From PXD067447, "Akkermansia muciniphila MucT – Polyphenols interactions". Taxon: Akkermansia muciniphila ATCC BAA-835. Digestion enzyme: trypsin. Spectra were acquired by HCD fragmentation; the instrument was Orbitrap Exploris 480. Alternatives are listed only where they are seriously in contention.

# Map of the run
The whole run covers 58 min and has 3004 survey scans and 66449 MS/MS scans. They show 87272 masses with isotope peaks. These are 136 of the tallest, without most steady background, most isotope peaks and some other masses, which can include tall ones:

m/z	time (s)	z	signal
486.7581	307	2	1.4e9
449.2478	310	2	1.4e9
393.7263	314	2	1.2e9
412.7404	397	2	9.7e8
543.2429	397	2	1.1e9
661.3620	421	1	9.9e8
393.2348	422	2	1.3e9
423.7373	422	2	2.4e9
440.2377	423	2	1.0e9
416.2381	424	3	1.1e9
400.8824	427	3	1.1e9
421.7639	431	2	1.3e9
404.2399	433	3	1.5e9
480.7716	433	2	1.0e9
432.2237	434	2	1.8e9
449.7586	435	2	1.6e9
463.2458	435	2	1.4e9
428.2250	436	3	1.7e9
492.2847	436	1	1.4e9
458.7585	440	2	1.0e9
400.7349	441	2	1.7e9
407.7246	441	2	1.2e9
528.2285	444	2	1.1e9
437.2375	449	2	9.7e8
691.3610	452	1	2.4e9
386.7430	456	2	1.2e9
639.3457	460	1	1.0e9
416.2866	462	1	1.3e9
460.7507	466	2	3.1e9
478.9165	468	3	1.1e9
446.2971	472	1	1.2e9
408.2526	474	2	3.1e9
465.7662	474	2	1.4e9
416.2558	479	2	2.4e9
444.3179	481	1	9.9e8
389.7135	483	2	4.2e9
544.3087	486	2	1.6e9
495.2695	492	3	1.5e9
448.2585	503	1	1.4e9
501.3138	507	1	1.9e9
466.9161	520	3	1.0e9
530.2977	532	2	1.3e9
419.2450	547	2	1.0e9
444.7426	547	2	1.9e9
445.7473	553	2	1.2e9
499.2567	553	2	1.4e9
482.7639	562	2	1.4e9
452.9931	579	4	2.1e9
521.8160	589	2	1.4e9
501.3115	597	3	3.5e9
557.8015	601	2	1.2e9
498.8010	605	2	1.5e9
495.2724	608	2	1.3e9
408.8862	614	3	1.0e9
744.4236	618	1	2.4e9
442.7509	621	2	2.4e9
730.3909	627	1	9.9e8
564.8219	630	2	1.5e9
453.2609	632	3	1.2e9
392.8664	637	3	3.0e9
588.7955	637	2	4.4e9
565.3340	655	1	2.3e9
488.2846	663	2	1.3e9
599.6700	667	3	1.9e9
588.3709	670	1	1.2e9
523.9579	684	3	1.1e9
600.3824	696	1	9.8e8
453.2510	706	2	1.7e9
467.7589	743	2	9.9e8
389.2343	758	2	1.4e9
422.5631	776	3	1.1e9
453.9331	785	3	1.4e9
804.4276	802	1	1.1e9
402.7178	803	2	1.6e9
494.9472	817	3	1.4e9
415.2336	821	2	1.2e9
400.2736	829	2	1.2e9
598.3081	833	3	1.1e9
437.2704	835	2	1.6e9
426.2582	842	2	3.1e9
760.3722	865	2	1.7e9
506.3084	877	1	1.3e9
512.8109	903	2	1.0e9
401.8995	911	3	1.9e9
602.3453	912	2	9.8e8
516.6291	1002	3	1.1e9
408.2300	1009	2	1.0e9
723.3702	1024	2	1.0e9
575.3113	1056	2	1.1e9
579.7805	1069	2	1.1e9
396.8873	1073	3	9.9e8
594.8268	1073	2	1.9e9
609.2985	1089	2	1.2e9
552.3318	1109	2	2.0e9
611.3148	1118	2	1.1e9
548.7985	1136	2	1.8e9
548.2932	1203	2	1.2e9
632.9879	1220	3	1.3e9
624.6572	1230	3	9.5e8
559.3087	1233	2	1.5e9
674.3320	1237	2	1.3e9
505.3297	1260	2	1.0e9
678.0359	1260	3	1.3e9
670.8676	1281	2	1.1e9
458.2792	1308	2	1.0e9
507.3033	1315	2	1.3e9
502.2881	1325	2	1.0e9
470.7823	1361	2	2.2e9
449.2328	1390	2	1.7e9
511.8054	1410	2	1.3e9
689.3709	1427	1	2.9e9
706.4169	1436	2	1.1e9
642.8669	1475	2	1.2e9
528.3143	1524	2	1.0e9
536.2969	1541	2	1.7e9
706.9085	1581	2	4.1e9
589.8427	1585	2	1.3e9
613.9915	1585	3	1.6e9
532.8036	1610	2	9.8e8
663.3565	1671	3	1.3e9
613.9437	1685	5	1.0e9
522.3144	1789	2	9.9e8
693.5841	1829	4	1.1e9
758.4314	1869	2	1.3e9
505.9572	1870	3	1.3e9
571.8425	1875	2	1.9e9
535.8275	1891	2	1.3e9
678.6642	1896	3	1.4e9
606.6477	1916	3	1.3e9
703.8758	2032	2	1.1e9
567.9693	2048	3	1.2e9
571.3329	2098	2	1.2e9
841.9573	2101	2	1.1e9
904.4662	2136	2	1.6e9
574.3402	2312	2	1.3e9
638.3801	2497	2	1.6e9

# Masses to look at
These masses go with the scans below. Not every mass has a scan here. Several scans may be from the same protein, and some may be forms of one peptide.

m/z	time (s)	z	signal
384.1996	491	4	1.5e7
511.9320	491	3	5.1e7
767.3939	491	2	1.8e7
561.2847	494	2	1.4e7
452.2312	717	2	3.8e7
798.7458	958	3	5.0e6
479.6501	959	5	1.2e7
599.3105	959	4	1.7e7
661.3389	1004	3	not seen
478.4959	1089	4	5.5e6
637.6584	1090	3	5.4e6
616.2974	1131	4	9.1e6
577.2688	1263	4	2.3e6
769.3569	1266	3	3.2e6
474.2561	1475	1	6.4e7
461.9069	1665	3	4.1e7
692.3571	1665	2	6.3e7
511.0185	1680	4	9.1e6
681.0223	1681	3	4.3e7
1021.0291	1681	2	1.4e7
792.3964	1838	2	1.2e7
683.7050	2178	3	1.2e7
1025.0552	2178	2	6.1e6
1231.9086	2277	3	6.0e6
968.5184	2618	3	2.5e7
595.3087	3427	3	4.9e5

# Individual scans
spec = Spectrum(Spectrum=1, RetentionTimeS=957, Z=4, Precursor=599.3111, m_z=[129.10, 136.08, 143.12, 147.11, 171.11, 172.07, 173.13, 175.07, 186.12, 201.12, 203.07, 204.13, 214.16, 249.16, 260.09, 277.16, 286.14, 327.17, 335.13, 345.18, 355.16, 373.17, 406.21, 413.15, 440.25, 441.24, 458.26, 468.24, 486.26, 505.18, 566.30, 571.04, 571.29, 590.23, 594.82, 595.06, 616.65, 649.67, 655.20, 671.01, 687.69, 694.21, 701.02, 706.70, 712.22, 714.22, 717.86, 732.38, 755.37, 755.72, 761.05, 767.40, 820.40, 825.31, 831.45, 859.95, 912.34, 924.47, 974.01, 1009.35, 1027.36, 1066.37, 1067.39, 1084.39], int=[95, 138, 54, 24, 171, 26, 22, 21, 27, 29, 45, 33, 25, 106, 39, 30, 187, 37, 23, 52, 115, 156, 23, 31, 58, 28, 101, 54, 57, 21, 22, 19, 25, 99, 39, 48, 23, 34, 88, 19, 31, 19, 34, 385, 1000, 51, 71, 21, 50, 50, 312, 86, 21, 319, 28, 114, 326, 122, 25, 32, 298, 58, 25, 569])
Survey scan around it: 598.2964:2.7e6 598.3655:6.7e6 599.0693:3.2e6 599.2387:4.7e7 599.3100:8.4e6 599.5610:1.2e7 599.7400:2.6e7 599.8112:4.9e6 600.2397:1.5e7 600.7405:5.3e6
Leading candidate: IYGNVEGKVTSDRCELKQQAR - 99%
Explained peaks: 136.08 -> imm(Y), 249.16 -> a2, 277.16 -> b2, 286.14 -> internal VEG, 335.13 -> internal YGN, 566.30 -> y9 2+, 571.04 -> y20 4+, 571.29 -> y20 4+ 13C, 594.82 -> precursor-H2O 4+, 595.06 -> precursor-NH3 4+, 616.65 -> y16 3+, 649.67 -> y17 3+, 687.69 -> y18 3+, 706.70 -> y19 3+, 717.86 -> y12 2+, 761.05 -> y20 3+, 767.40 -> y13 2+, 831.45 -> y14 2+, 859.95 -> y15 2+, 924.47 -> y16 2+, 974.01 -> y17 2+

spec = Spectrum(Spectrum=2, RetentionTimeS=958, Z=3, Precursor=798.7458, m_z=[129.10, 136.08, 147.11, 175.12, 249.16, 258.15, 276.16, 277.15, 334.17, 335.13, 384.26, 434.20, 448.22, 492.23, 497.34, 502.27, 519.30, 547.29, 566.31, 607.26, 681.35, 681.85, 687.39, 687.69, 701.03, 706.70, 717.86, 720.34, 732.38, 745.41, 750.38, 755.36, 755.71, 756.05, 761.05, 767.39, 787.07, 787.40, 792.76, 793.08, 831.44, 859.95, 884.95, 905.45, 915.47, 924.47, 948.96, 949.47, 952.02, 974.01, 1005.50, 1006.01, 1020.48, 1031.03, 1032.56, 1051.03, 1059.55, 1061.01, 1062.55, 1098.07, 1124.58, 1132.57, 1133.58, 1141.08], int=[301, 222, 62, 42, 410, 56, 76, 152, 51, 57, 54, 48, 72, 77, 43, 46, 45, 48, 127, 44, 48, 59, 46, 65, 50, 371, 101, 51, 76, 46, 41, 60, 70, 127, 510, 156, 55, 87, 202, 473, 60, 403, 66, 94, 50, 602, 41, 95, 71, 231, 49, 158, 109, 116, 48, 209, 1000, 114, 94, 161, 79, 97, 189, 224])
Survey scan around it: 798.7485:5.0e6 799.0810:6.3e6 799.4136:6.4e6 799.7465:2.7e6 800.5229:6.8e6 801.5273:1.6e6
The same neutral mass as scan 1, in a different charge state and at about the same time. Recurring here: that scan's y13 2+, y14 2+, y15 2+, y16 2+, y17 2+, y18 3+, y19 3+ and y20 3+.
Leading candidate: IYGNVEGKVTSDRCELKQQAR - 99%
Explained peaks: 136.08 -> imm(Y), 175.12 -> y1, 249.16 -> a2, 277.15 -> b2, 334.17 -> b3, 335.13 -> internal YGN, 434.20 -> internal YGNV, 448.22 -> b4, 502.27 -> y4, 519.30 -> a5, 547.29 -> b5, 566.31 -> y9 2+, 687.69 -> y18 3+, 706.70 -> y19 3+, 717.86 -> y12 2+, 761.05 -> y20 3+, 767.39 -> y13 2+, 793.08 -> precursor-NH3 3+, 831.44 -> y14 2+, 859.95 -> y15 2+, 915.47 -> y16-H2O 2+, 924.47 -> y16 2+, 974.01 -> y17 2+, 1031.03 -> y18 2+, 1051.03 -> y19-NH3 2+, 1059.55 -> y19 2+, 1132.57 -> y20-NH3 2+, 1141.08 -> y20 2+

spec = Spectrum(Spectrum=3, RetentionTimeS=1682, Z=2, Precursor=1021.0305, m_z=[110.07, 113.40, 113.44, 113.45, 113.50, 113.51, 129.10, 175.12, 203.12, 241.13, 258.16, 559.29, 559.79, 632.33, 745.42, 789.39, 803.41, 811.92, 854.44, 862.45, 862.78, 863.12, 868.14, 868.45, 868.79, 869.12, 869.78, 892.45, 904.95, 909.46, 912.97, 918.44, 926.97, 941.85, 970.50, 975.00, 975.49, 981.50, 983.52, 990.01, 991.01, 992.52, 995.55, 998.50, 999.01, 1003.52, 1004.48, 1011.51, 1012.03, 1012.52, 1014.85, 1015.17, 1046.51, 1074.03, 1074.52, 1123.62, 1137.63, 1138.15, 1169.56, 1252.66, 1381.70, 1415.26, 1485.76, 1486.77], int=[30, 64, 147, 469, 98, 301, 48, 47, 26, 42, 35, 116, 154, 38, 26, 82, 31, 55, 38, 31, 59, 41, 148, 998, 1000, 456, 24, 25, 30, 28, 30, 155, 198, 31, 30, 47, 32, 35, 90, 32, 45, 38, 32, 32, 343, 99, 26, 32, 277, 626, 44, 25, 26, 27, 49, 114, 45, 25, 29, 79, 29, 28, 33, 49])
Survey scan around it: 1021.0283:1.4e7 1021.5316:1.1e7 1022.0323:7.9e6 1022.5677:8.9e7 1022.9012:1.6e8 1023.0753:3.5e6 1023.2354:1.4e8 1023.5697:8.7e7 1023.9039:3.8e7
Leading candidate: TRSLAMEEGAHLLGRTEIG - 99%
Explained peaks: 110.07 -> imm(H), 241.13 -> b2-NH3, 258.16 -> b2, 632.33 -> y6, 745.42 -> y7, 789.39 -> b7, 803.41 -> b15-NH3 2+, 811.92 -> b15 2+, 862.45 -> b16 2+, 892.45 -> y17 2+, 918.44 -> b8, 926.97 -> b17 2+, 970.50 -> y18 2+, 975.00 -> b18-NH3 2+, 983.52 -> b18 2+, 995.55 -> y9, 1012.03 -> precursor-H2O 2+, 1012.52 -> precursor-NH3 2+, 1046.51 -> b10, 1123.62 -> y11, 1252.66 -> y12, 1381.70 -> y13

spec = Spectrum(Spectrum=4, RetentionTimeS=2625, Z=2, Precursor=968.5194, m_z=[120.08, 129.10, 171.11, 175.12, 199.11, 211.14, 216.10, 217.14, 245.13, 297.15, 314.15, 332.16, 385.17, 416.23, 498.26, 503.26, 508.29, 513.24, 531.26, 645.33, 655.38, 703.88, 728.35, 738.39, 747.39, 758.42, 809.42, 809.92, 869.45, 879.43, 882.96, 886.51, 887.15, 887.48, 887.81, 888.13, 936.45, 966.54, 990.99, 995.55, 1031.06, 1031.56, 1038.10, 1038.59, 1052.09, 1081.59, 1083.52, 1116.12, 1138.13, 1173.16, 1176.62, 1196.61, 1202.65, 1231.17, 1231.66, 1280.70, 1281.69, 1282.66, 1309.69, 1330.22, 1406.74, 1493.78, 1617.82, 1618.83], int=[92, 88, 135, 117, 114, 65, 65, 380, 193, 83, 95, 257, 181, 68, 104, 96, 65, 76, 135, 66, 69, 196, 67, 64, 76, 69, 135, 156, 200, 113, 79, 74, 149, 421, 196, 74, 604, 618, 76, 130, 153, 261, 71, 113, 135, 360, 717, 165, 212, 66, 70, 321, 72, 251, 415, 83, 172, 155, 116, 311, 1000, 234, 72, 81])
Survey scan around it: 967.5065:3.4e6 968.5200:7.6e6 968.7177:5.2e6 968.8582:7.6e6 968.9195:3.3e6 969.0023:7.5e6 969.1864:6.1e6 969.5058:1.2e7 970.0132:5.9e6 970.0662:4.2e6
Leading candidate: no reliable match

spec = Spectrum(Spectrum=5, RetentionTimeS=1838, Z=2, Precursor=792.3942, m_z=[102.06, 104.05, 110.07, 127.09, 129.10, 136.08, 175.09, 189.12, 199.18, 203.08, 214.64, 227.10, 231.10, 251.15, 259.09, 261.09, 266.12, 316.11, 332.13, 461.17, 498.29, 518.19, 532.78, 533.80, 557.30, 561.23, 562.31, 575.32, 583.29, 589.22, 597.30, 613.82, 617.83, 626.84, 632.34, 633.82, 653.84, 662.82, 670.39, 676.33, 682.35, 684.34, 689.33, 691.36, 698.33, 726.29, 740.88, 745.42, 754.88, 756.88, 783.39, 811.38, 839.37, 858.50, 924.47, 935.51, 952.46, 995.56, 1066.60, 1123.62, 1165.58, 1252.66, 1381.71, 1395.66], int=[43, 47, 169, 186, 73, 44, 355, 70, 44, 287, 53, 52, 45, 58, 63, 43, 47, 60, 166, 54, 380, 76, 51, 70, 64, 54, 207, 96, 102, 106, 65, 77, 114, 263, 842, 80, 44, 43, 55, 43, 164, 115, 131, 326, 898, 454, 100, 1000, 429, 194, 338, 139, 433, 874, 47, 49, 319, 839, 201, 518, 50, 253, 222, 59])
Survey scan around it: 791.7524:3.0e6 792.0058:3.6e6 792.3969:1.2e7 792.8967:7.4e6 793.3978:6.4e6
Against scan 3, the neutral mass is about 457.27 Da lighter. The peaks in common include that scan's y6, y7, y9, y11, y12 and y13. Moved by the same mass, divided by the ion's charge: that scan's b7 to 332.13 (b3 here), b8 to 461.17 (b4 here), b10 to 589.22 (b6 here), b15 2+ to 583.29 (b11 2+ here), b16 2+ to 633.82 (b12 2+ here).
Leading candidate: AMEEGAHLLGRTEIG - 99%
Explained peaks: 102.06 -> imm(E), 104.05 -> imm(M), 110.07 -> imm(H), 175.09 -> a2, 189.12 -> y2, 203.08 -> b2, 231.10 -> internal TE, 251.15 -> internal HL, 259.09 -> internal EE, 261.09 -> internal ME, 266.12 -> internal GAH, 316.11 -> internal EEG, 332.13 -> b3, 461.17 -> b4, 498.29 -> y9 2+, 518.19 -> b5, 533.80 -> y10 2+, 557.30 -> y5-H2O, 561.23 -> a6, 562.31 -> y11 2+, 575.32 -> y5, 583.29 -> b11 2+, 589.22 -> b6, 617.83 -> y12-H2O 2+, 626.84 -> y12 2+, 632.34 -> y6, 633.82 -> b12 2+, 682.35 -> y13-H2O 2+, 689.33 -> b13-H2O 2+, 691.36 -> y13 2+, 698.33 -> b13 2+, 726.29 -> b7, 745.42 -> y7, 754.88 -> b14 2+, 756.88 -> y14 2+, 783.39 -> precursor-H2O 2+, 811.38 -> a8, 839.37 -> b8, 858.50 -> y8, 952.46 -> b9, 995.56 -> y9, 1066.60 -> y10, 1123.62 -> y11, 1165.58 -> b11, 1252.66 -> y12, 1381.71 -> y13, 1395.66 -> b13

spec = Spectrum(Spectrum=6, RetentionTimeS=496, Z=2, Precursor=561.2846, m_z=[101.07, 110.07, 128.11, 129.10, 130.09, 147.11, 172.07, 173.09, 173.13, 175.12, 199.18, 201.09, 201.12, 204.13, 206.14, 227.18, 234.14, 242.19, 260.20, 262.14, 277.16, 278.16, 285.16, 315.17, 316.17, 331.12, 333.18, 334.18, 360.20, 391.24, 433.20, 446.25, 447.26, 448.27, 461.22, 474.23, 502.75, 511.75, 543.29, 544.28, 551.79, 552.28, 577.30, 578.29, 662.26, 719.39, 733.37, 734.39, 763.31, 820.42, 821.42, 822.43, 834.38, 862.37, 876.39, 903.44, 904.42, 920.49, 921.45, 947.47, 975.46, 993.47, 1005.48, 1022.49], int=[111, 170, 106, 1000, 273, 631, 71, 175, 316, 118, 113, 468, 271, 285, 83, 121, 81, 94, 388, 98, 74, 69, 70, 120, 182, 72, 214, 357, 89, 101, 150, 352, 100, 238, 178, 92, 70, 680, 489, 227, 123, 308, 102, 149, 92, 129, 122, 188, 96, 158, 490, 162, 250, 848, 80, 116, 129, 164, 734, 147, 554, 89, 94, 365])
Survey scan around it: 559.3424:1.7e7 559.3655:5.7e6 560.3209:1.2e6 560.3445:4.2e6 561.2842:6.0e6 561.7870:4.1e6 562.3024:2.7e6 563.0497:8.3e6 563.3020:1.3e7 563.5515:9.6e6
Leading candidate: VTSDRC(pam)ELK - 70%
Explained peaks: 129.10 -> y1-H2O, 130.09 -> y1-NH3, 147.11 -> y1, 173.13 -> a2, 201.12 -> b2, 242.19 -> y2-H2O, 260.20 -> y2, 360.20 -> y5 2+, 461.22 -> y7 2+, 502.75 -> y8-H2O 2+, 511.75 -> y8 2+, 552.28 -> precursor-H2O 2+, 719.39 -> y5, 834.38 -> a7, 862.37 -> b7, 903.44 -> y7-H2O, 904.42 -> y7-NH3, 921.45 -> y7, 975.46 -> b8, 1022.49 -> y8

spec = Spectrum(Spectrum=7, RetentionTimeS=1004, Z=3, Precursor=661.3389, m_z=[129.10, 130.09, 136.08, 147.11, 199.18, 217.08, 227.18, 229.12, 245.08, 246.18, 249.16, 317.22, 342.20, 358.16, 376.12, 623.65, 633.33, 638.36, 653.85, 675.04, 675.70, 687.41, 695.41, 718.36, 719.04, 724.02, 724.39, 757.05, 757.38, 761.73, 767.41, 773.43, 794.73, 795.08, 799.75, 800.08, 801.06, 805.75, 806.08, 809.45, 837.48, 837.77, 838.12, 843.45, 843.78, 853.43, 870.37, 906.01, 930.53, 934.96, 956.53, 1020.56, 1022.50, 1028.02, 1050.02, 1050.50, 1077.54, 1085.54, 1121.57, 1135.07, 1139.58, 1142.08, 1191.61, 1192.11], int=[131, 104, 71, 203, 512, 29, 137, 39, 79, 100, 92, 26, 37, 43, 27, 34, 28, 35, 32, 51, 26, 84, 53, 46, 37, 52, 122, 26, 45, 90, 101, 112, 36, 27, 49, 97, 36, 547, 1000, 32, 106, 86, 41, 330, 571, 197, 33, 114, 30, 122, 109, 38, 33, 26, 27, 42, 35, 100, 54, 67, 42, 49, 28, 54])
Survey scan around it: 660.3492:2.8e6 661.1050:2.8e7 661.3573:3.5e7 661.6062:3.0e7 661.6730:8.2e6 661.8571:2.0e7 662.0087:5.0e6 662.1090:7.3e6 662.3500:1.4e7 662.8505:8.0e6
Leading candidate: IYGNVEGKVTSDRC(pam)ELK - 35%
Explained peaks: 129.10 -> y1-H2O, 130.09 -> y1-NH3, 136.08 -> imm(Y), 147.11 -> y1, 249.16 -> a2, 623.65 -> y16 3+, 653.85 -> y11 2+, 718.36 -> y12 2+, 843.45 -> b8-H2O, 853.43 -> y15 2+, 934.96 -> y16 2+, 1022.50 -> y8, 1121.57 -> y9

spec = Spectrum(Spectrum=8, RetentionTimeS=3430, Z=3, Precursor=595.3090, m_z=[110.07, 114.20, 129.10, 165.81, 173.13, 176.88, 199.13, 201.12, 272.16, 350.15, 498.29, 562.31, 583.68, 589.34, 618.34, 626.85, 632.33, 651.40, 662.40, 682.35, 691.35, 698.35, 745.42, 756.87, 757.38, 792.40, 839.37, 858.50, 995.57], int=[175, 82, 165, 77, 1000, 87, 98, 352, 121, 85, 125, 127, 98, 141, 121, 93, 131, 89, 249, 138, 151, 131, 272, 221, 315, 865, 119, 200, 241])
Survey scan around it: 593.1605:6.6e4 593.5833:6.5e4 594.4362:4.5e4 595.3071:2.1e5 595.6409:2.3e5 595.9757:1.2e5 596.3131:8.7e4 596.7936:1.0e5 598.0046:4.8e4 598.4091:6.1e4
Against scan 5, the neutral mass is about 200.13 Da heavier. The peaks in common include that scan's y6, y7, y8, y9, y9 2+, y11 2+, y13 2+ and y14 2+.
Leading candidate: SLAMEEGAHLLGRTEIG - 90%
Explained peaks: 110.07 -> imm(H), 173.13 -> a2, 201.12 -> b2, 272.16 -> b3, 498.29 -> y9 2+, 562.31 -> y11 2+, 632.33 -> y6, 682.35 -> y13-H2O 2+, 691.35 -> y13 2+, 745.42 -> y7, 756.87 -> y14 2+, 757.38 -> y14 2+ 13C, 792.40 -> y15 2+, 858.50 -> y8, 995.57 -> y9

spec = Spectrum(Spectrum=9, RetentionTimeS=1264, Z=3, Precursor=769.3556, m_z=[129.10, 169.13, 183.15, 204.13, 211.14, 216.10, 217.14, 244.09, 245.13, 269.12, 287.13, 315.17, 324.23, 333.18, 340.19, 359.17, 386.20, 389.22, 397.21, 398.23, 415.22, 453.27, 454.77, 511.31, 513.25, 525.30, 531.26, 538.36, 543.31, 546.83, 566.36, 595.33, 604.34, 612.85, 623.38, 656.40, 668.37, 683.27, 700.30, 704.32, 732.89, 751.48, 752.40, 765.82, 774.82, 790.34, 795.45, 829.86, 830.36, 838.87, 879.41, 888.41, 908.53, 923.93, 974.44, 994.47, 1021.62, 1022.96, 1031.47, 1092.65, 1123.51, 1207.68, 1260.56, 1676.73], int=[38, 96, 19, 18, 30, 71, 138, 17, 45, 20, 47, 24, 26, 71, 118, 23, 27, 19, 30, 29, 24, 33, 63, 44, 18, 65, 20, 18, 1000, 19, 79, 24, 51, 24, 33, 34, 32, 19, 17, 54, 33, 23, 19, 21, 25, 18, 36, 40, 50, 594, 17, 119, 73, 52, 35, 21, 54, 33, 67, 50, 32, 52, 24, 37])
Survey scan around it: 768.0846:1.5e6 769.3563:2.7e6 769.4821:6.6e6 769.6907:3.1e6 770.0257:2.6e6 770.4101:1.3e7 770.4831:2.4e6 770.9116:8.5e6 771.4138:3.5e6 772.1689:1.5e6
Leading candidate: LMNTAVPGDFHEETSRDQMK - 99%
Explained peaks: 129.10 -> y1-H2O, 217.14 -> a2, 245.13 -> b2, 269.12 -> internal NTA-H2O, 287.13 -> internal NTA, 359.17 -> b3, 386.20 -> internal NTAV, 513.25 -> b5-H2O, 531.26 -> b5, 704.32 -> y11 2+, 790.34 -> y13 2+, 829.86 -> y14-H2O 2+, 830.36 -> y14-NH3 2+, 838.87 -> y14 2+, 879.41 -> y15-H2O 2+, 888.41 -> y15 2+, 923.93 -> y16 2+, 974.44 -> y17 2+, 994.47 -> y8, 1022.96 -> y18-NH3 2+, 1031.47 -> y18 2+, 1123.51 -> y9, 1260.56 -> y10, 1676.73 -> y14

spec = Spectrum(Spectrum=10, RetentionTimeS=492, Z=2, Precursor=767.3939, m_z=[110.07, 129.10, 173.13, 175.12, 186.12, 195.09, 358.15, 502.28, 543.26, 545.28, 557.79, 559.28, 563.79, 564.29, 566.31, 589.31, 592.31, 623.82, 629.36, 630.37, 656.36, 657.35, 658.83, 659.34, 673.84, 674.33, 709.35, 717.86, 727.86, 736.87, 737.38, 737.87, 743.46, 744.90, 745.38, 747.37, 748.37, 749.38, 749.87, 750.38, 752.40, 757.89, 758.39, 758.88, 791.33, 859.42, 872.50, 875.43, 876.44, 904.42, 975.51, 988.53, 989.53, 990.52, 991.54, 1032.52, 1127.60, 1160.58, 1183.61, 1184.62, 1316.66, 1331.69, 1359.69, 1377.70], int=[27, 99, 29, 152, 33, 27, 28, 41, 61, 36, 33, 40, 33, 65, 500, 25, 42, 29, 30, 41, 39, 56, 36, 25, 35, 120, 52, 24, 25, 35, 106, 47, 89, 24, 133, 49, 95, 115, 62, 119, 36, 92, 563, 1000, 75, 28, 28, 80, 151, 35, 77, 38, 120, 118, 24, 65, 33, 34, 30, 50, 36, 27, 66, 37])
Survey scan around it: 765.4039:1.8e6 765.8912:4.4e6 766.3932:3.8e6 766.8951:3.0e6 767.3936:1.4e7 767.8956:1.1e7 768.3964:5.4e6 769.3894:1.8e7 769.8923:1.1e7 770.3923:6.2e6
Compared with scan 2, the neutral mass is about 860.44 Da lighter. Shared peaks include scan 2's y1, y4, y9 2+ and y12 2+.
Leading candidate: VTSDRCELKQQAR - 99%
Explained peaks: 173.13 -> a2, 175.12 -> y1, 502.28 -> y4, 557.79 -> y9-NH3 2+, 559.28 -> b5, 566.31 -> y9 2+, 623.82 -> y10 2+, 630.37 -> y5, 658.83 -> y11-NH3 2+, 709.35 -> y12-NH3 2+, 717.86 -> y12 2+, 743.46 -> y6, 758.39 -> precursor-H2O 2+, 758.88 -> precursor-NH3 2+, 791.33 -> b7, 872.50 -> y7, 904.42 -> b8, 975.51 -> y8, 1032.52 -> b9, 1160.58 -> b10, 1316.66 -> y11-NH3, 1359.69 -> b12

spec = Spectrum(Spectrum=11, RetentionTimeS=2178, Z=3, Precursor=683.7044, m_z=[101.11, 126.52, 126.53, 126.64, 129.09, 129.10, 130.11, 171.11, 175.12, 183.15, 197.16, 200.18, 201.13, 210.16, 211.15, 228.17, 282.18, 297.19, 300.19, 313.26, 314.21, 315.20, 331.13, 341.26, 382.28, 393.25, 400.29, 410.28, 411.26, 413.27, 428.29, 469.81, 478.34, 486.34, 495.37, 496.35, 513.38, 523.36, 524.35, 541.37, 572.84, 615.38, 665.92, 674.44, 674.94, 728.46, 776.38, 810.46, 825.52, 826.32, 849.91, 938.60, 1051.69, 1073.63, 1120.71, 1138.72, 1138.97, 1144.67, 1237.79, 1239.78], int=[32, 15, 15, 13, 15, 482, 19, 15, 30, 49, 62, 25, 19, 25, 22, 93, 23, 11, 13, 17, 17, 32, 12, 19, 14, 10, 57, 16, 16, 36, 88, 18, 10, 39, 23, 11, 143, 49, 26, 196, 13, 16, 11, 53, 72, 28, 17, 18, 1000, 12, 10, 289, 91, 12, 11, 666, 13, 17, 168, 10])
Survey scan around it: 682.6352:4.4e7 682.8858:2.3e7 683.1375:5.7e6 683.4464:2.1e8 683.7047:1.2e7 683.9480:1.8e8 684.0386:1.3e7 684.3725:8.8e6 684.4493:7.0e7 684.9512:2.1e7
Leading candidate: TDNVTNFLASGIEIKGTIR - 90%
Explained peaks: 101.11 -> imm(K), 175.12 -> y1, 331.13 -> b3, 572.84 -> y11 2+, 810.46 -> y15 2+, 1073.63 -> y10, 1144.67 -> y11
Probably mixed in: KVSILPLEVIVR [z=2] - 228.17 -> b2, 315.20 -> b3, 428.29 -> b4, 486.34 -> y4, 541.37 -> b5, 615.38 -> y5, 728.46 -> y6, 825.52 -> y7, 938.60 -> y8, 1051.69 -> y9, 1138.72 -> y10, 1237.79 -> y11

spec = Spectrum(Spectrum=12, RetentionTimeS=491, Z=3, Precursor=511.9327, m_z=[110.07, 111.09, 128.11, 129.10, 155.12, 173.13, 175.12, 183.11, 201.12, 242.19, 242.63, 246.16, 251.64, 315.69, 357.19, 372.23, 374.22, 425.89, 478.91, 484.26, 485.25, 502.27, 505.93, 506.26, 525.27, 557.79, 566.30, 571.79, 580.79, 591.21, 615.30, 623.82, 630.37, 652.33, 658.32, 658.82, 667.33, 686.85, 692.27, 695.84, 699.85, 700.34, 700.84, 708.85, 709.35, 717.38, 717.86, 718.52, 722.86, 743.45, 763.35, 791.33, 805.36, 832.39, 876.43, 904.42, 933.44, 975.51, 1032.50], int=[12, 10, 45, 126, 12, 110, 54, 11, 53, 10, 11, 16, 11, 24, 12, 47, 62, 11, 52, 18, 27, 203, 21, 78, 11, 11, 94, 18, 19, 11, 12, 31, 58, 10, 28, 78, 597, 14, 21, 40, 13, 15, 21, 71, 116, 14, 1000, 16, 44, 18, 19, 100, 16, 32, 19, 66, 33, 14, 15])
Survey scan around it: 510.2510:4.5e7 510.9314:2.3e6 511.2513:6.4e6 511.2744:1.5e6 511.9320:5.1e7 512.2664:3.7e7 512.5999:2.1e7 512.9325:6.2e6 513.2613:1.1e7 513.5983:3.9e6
Same neutral mass as scan 10, in a different charge state and at about the same time. The peaks in common include scan 10's y1, y4, y5, y6, y8, y9 2+, y10 2+ and y12 2+.
Leading candidate: VTSDRCELKQQAR - 99%
Explained peaks: 173.13 -> a2, 175.12 -> y1, 183.11 -> b2-H2O, 201.12 -> b2, 242.19 -> internal LK, 246.16 -> y2, 251.64 -> y4 2+, 315.69 -> y5 2+, 357.19 -> y3-NH3, 372.23 -> y6 2+, 374.22 -> y3, 478.91 -> y12 3+, 484.26 -> y4-H2O, 485.25 -> y4-NH3, 502.27 -> y4, 505.93 -> precursor-H2O 3+, 506.26 -> precursor-NH3 3+, 557.79 -> y9-NH3 2+, 566.30 -> y9 2+, 571.79 -> b10-H2O 2+, 580.79 -> b10 2+, 615.30 -> y10-NH3 2+, 623.82 -> y10 2+, 630.37 -> y5, 658.32 -> y11-H2O 2+, 658.82 -> y11-NH3 2+, 667.33 -> y11 2+, 708.85 -> y12-H2O 2+, 709.35 -> y12-NH3 2+, 717.86 -> y12 2+, 743.45 -> y6, 791.33 -> b7, 904.42 -> b8, 975.51 -> y8, 1032.50 -> b9

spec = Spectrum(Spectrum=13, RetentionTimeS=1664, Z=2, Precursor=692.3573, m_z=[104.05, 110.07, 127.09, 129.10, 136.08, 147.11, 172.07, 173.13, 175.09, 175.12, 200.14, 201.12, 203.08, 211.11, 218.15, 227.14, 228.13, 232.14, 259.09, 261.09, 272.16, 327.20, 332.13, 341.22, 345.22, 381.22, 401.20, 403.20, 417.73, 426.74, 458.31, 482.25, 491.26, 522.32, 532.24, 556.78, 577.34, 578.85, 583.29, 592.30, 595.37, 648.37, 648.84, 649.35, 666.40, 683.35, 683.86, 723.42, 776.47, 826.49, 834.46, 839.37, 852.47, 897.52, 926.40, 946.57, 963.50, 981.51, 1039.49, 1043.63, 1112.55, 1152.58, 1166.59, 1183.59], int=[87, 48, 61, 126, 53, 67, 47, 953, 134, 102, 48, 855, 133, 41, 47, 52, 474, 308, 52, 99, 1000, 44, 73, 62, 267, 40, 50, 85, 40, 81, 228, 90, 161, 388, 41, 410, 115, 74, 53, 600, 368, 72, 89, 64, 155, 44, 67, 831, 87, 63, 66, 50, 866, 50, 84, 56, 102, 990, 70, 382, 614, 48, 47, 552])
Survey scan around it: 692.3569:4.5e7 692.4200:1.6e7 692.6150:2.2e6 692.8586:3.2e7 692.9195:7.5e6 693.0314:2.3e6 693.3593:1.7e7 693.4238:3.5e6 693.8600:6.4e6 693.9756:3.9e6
Relative to scan 8, this peptide measures about 400.21 Da lighter. Recurring here: that scan's b2 and b3. Shifted by that mass, divided by the ion's charge: that scan's y7 to 345.22 (y3 here), y8 to 458.31 (y4 here), y9 to 595.37 (y5 here), y13 2+ to 491.26 (y9 2+ here), y14 2+ to 556.78 (y10 2+ here).
Leading candidate: SLAMEEGAHLLGR - 99%
Explained peaks: 104.05 -> imm(M), 110.07 -> imm(H), 173.13 -> a2, 175.09 -> internal AM-CO, 175.12 -> y1, 201.12 -> b2, 203.08 -> internal AM, 232.14 -> y2, 259.09 -> internal EE, 261.09 -> internal ME, 272.16 -> b3, 332.13 -> internal AME, 345.22 -> y3, 403.20 -> b4, 417.73 -> y8-H2O 2+, 426.74 -> y8 2+, 458.31 -> y4, 491.26 -> y9 2+, 532.24 -> b5, 556.78 -> y10 2+, 583.29 -> y11-H2O 2+, 592.30 -> y11 2+, 595.37 -> y5, 648.84 -> y12 2+, 666.40 -> y6, 683.35 -> precursor-H2O 2+, 683.86 -> precursor-H2O 2+ 13C, 723.42 -> y7, 834.46 -> y8-H2O, 852.47 -> y8, 926.40 -> b9, 963.50 -> y9-H2O, 981.51 -> y9, 1039.49 -> b10, 1112.55 -> y10, 1183.59 -> y11
Probably mixed in: LNLPGIKAPVYAK [z=2] - 147.11 -> y1, 218.15 -> y2, 228.13 -> b2, 341.22 -> b3, 381.22 -> y3, 577.34 -> y5, 648.37 -> y6, 776.47 -> y7, 946.57 -> y9, 1043.63 -> y10

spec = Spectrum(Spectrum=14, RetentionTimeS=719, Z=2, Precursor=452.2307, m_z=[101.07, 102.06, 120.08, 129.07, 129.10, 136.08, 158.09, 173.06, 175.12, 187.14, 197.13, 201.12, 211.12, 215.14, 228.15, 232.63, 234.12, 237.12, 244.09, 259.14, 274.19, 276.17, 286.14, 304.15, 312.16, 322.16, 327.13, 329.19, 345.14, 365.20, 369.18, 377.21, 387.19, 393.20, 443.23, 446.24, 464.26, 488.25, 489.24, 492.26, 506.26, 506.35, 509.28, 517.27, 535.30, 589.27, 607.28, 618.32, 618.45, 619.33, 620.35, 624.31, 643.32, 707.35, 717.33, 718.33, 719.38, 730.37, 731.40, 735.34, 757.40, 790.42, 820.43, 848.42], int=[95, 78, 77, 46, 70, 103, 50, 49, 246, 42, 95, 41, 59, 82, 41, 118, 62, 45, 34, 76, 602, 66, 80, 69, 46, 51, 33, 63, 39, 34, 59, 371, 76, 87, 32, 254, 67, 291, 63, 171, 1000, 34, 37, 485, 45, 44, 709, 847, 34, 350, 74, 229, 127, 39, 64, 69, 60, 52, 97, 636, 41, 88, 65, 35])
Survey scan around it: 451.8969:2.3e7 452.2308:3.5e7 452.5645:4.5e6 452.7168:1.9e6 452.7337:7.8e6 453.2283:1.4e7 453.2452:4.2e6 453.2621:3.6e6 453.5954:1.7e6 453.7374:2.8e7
Leading candidate: GDITAGDVR - 99%
Explained peaks: 158.09 -> y1-NH3, 173.06 -> b2, 175.12 -> y1, 244.09 -> internal AGD, 259.14 -> y5 2+, 274.19 -> y2, 286.14 -> b3, 345.14 -> internal TAGD, 369.18 -> b4-H2O, 387.19 -> b4, 443.23 -> precursor-H2O 2+, 446.24 -> y4, 517.27 -> y5, 618.32 -> y6, 731.40 -> y7
Probably mixed in: ARTYDQIETTR [z=3] - 228.15 -> b2, 276.17 -> y2, 329.19 -> b3, 377.21 -> y3, 492.26 -> b4, 506.26 -> y4, 607.28 -> b5, 735.34 -> b6, 848.42 -> b7

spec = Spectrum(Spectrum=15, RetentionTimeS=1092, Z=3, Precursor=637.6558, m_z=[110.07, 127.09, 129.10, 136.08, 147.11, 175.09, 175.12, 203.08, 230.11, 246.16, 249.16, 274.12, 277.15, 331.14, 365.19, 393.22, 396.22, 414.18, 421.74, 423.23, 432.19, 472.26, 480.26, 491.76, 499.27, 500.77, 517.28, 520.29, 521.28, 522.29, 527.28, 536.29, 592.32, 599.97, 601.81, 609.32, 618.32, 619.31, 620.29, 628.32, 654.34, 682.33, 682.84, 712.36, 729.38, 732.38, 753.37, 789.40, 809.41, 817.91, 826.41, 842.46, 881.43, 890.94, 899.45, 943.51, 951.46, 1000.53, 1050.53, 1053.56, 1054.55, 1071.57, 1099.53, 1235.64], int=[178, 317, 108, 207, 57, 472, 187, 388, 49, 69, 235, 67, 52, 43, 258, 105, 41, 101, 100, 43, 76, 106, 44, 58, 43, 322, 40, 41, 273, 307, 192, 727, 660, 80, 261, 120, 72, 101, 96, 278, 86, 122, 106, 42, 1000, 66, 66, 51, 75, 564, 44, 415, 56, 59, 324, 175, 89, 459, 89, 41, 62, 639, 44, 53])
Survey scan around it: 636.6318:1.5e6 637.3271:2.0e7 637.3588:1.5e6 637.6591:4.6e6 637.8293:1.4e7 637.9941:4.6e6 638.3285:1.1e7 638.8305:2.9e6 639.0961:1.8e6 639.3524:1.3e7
Against scan 1, this peptide measures about 483.27 Da lighter. Shared peaks include that scan's b2. Shifted by that mass, divided by the ion's charge: that scan's y15 2+ to 618.32 (y11 2+ here), y16 2+ to 682.84 (y12 2+ here), y17 2+ to 732.38 (y13 2+ here), y20 3+ to 599.97 (y16 3+ here).
Leading candidate: IYGNVEGKVTSDRCELK - 90%
Explained peaks: 129.10 -> y1-H2O, 136.08 -> imm(Y), 147.11 -> y1, 249.16 -> a2, 277.15 -> b2, 599.97 -> y16 3+, 609.32 -> y11-H2O 2+, 618.32 -> y11 2+, 682.84 -> y12 2+, 732.38 -> y13 2+, 789.40 -> y14 2+, 809.41 -> y15-NH3 2+, 817.91 -> y15 2+, 890.94 -> y16-NH3 2+, 899.45 -> y16 2+, 951.46 -> y8, 1050.53 -> y9, 1235.64 -> y11
Probably mixed in: AMAGTLHAQFAR [z=2] - 175.12 -> y1, 203.08 -> b2, 246.16 -> y2, 274.12 -> b3, 331.14 -> b4, 393.22 -> y3, 432.19 -> b5, 521.28 -> y4, 592.32 -> y5, 682.33 -> b7, 729.38 -> y6, 753.37 -> b8, 842.46 -> y7, 881.43 -> b9, 943.51 -> y8, 1000.53 -> y9, 1071.57 -> y10, 1099.53 -> b11

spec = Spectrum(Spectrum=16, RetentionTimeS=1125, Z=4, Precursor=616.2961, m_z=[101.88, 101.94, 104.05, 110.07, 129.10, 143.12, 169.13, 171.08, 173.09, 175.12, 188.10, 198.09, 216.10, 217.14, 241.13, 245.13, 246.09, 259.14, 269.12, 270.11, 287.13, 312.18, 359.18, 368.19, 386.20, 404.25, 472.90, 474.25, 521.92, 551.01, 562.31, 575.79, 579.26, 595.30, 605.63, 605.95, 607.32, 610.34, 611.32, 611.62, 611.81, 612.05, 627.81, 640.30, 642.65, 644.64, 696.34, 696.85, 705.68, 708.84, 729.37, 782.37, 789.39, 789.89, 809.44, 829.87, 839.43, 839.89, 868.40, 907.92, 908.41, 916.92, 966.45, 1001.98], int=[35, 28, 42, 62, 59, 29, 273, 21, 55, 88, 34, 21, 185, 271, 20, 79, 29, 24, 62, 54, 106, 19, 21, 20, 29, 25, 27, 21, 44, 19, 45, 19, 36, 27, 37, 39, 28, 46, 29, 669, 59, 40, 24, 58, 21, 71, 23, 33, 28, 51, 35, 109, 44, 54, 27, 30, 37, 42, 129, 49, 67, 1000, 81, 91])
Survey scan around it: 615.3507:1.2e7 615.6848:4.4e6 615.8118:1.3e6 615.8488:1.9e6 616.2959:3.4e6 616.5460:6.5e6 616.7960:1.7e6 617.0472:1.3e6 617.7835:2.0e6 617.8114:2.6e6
Compared with scan 9, this peptide measures about 156.11 Da heavier. Shared peaks include scan 9's b2 and b3. Shifted by that mass, divided by the ion's charge: that scan's y11 2+ to 782.37 (y12 2+ here), y13 2+ to 868.40 (y14 2+ here), y14 2+ to 916.92 (y15 2+ here), y15 2+ to 966.45 (y16 2+ here), y16 2+ to 1001.98 (y17 2+ here).
Leading candidate: LMNTAVPGDFHEETSRDQMKR - 99%
Explained peaks: 104.05 -> imm(M), 110.07 -> imm(H), 173.09 -> internal TA, 175.12 -> y1, 188.10 -> internal NT-CO, 198.09 -> internal NT-H2O, 216.10 -> internal NT, 217.14 -> a2, 245.13 -> b2, 246.09 -> internal MN, 269.12 -> internal NTA-H2O, 270.11 -> internal PGD, 287.13 -> internal NTA, 359.18 -> b3, 386.20 -> internal NTAV, 472.90 -> y11 3+, 521.92 -> y12 3+, 562.31 -> y4, 575.79 -> y9 2+, 579.26 -> y14 3+, 611.62 -> y15 3+, 640.30 -> y10 2+, 644.64 -> y16 3+, 708.84 -> y11 2+, 782.37 -> y12 2+, 839.89 -> y13 2+, 868.40 -> y14 2+, 907.92 -> y15-H2O 2+, 908.41 -> y15-NH3 2+, 916.92 -> y15 2+, 966.45 -> y16 2+, 1001.98 -> y17 2+

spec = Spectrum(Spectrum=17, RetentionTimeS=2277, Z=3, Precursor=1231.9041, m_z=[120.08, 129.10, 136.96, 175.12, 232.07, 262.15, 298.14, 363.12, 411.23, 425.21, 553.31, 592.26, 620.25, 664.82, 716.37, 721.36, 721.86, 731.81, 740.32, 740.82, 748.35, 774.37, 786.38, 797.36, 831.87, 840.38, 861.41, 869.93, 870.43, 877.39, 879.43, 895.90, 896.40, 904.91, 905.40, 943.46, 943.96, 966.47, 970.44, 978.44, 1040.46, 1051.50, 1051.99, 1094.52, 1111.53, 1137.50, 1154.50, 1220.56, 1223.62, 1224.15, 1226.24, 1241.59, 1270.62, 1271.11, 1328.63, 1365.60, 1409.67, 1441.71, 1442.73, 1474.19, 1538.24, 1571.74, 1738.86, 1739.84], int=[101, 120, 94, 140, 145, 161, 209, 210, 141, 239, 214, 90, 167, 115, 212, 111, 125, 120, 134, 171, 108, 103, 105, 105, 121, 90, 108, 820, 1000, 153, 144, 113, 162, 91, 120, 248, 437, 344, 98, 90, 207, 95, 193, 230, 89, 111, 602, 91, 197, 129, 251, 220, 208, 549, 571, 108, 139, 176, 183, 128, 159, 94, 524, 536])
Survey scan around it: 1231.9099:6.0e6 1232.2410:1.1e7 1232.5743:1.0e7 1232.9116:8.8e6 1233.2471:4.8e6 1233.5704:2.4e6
Leading candidate: no confident match

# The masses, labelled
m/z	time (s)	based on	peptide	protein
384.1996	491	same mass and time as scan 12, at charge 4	VTSDRCELKQQAR	Polymer-forming cytoskeletal protein (B2URQ6)
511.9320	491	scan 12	VTSDRCELKQQAR	Polymer-forming cytoskeletal protein (B2URQ6)
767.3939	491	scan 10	VTSDRCELKQQAR	Polymer-forming cytoskeletal protein (B2URQ6)
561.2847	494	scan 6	VTSDRC(pam)ELK (uncertain)	Polymer-forming cytoskeletal protein (B2URQ6), if the peptide is right
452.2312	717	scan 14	GDITAGDVR	Polymer-forming cytoskeletal protein (B2URQ6)
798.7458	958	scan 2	IYGNVEGKVTSDRCELKQQAR	Polymer-forming cytoskeletal protein (B2URQ6)
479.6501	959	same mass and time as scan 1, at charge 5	IYGNVEGKVTSDRCELKQQAR	Polymer-forming cytoskeletal protein (B2URQ6)
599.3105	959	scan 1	IYGNVEGKVTSDRCELKQQAR	Polymer-forming cytoskeletal protein (B2URQ6)
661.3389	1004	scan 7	IYGNVEGKVTSDRC(pam)ELK (only a guess)	Polymer-forming cytoskeletal protein (B2URQ6), if the peptide is right
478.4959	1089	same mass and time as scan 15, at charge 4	IYGNVEGKVTSDRCELK	Polymer-forming cytoskeletal protein (B2URQ6)
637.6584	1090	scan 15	IYGNVEGKVTSDRCELK	Polymer-forming cytoskeletal protein (B2URQ6)
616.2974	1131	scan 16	LMNTAVPGDFHEETSRDQMKR	Sulfatase-modifying factor enzyme-like domain-containing protein (B2UMQ0)
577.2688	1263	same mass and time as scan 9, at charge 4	LMNTAVPGDFHEETSRDQMK	Sulfatase-modifying factor enzyme-like domain-containing protein (B2UMQ0)
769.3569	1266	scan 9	LMNTAVPGDFHEETSRDQMK	Sulfatase-modifying factor enzyme-like domain-containing protein (B2UMQ0)
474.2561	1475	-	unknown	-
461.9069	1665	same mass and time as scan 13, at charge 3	SLAMEEGAHLLGR	Polymer-forming cytoskeletal protein (B2URQ6)
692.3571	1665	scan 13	SLAMEEGAHLLGR	Polymer-forming cytoskeletal protein (B2URQ6)
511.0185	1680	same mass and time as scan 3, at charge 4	TRSLAMEEGAHLLGRTEIG	Polymer-forming cytoskeletal protein (B2URQ6)
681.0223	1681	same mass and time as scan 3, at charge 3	TRSLAMEEGAHLLGRTEIG	Polymer-forming cytoskeletal protein (B2URQ6)
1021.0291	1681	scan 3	TRSLAMEEGAHLLGRTEIG	Polymer-forming cytoskeletal protein (B2URQ6)
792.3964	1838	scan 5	AMEEGAHLLGRTEIG	Polymer-forming cytoskeletal protein (B2URQ6)
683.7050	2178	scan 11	TDNVTNFLASGIEIKGTIR	Polymer-forming cytoskeletal protein (B2URQ6)
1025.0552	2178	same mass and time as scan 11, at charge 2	TDNVTNFLASGIEIKGTIR	Polymer-forming cytoskeletal protein (B2URQ6)
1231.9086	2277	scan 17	unknown	-
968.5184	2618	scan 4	unknown	-
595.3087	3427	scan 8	SLAMEEGAHLLGRTEIG	Polymer-forming cytoskeletal protein (B2URQ6)

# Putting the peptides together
- Scans 1, 2, 3, 5, 8, 10, 11, 12, 13, 14 and 15: 9 peptides of Polymer-forming cytoskeletal protein (Amuc_1317, B2URQ6). These scans cover residues 2-20, 52-81 and 88-106 of its 106 residues. Scans 6 and 7 may belong here too.
- Scans 9 and 16: 2 peptides of Sulfatase-modifying factor enzyme-like domain-containing protein (Amuc_1788, B2UMQ0). These scans cover residues 149-169 of its 507 residues.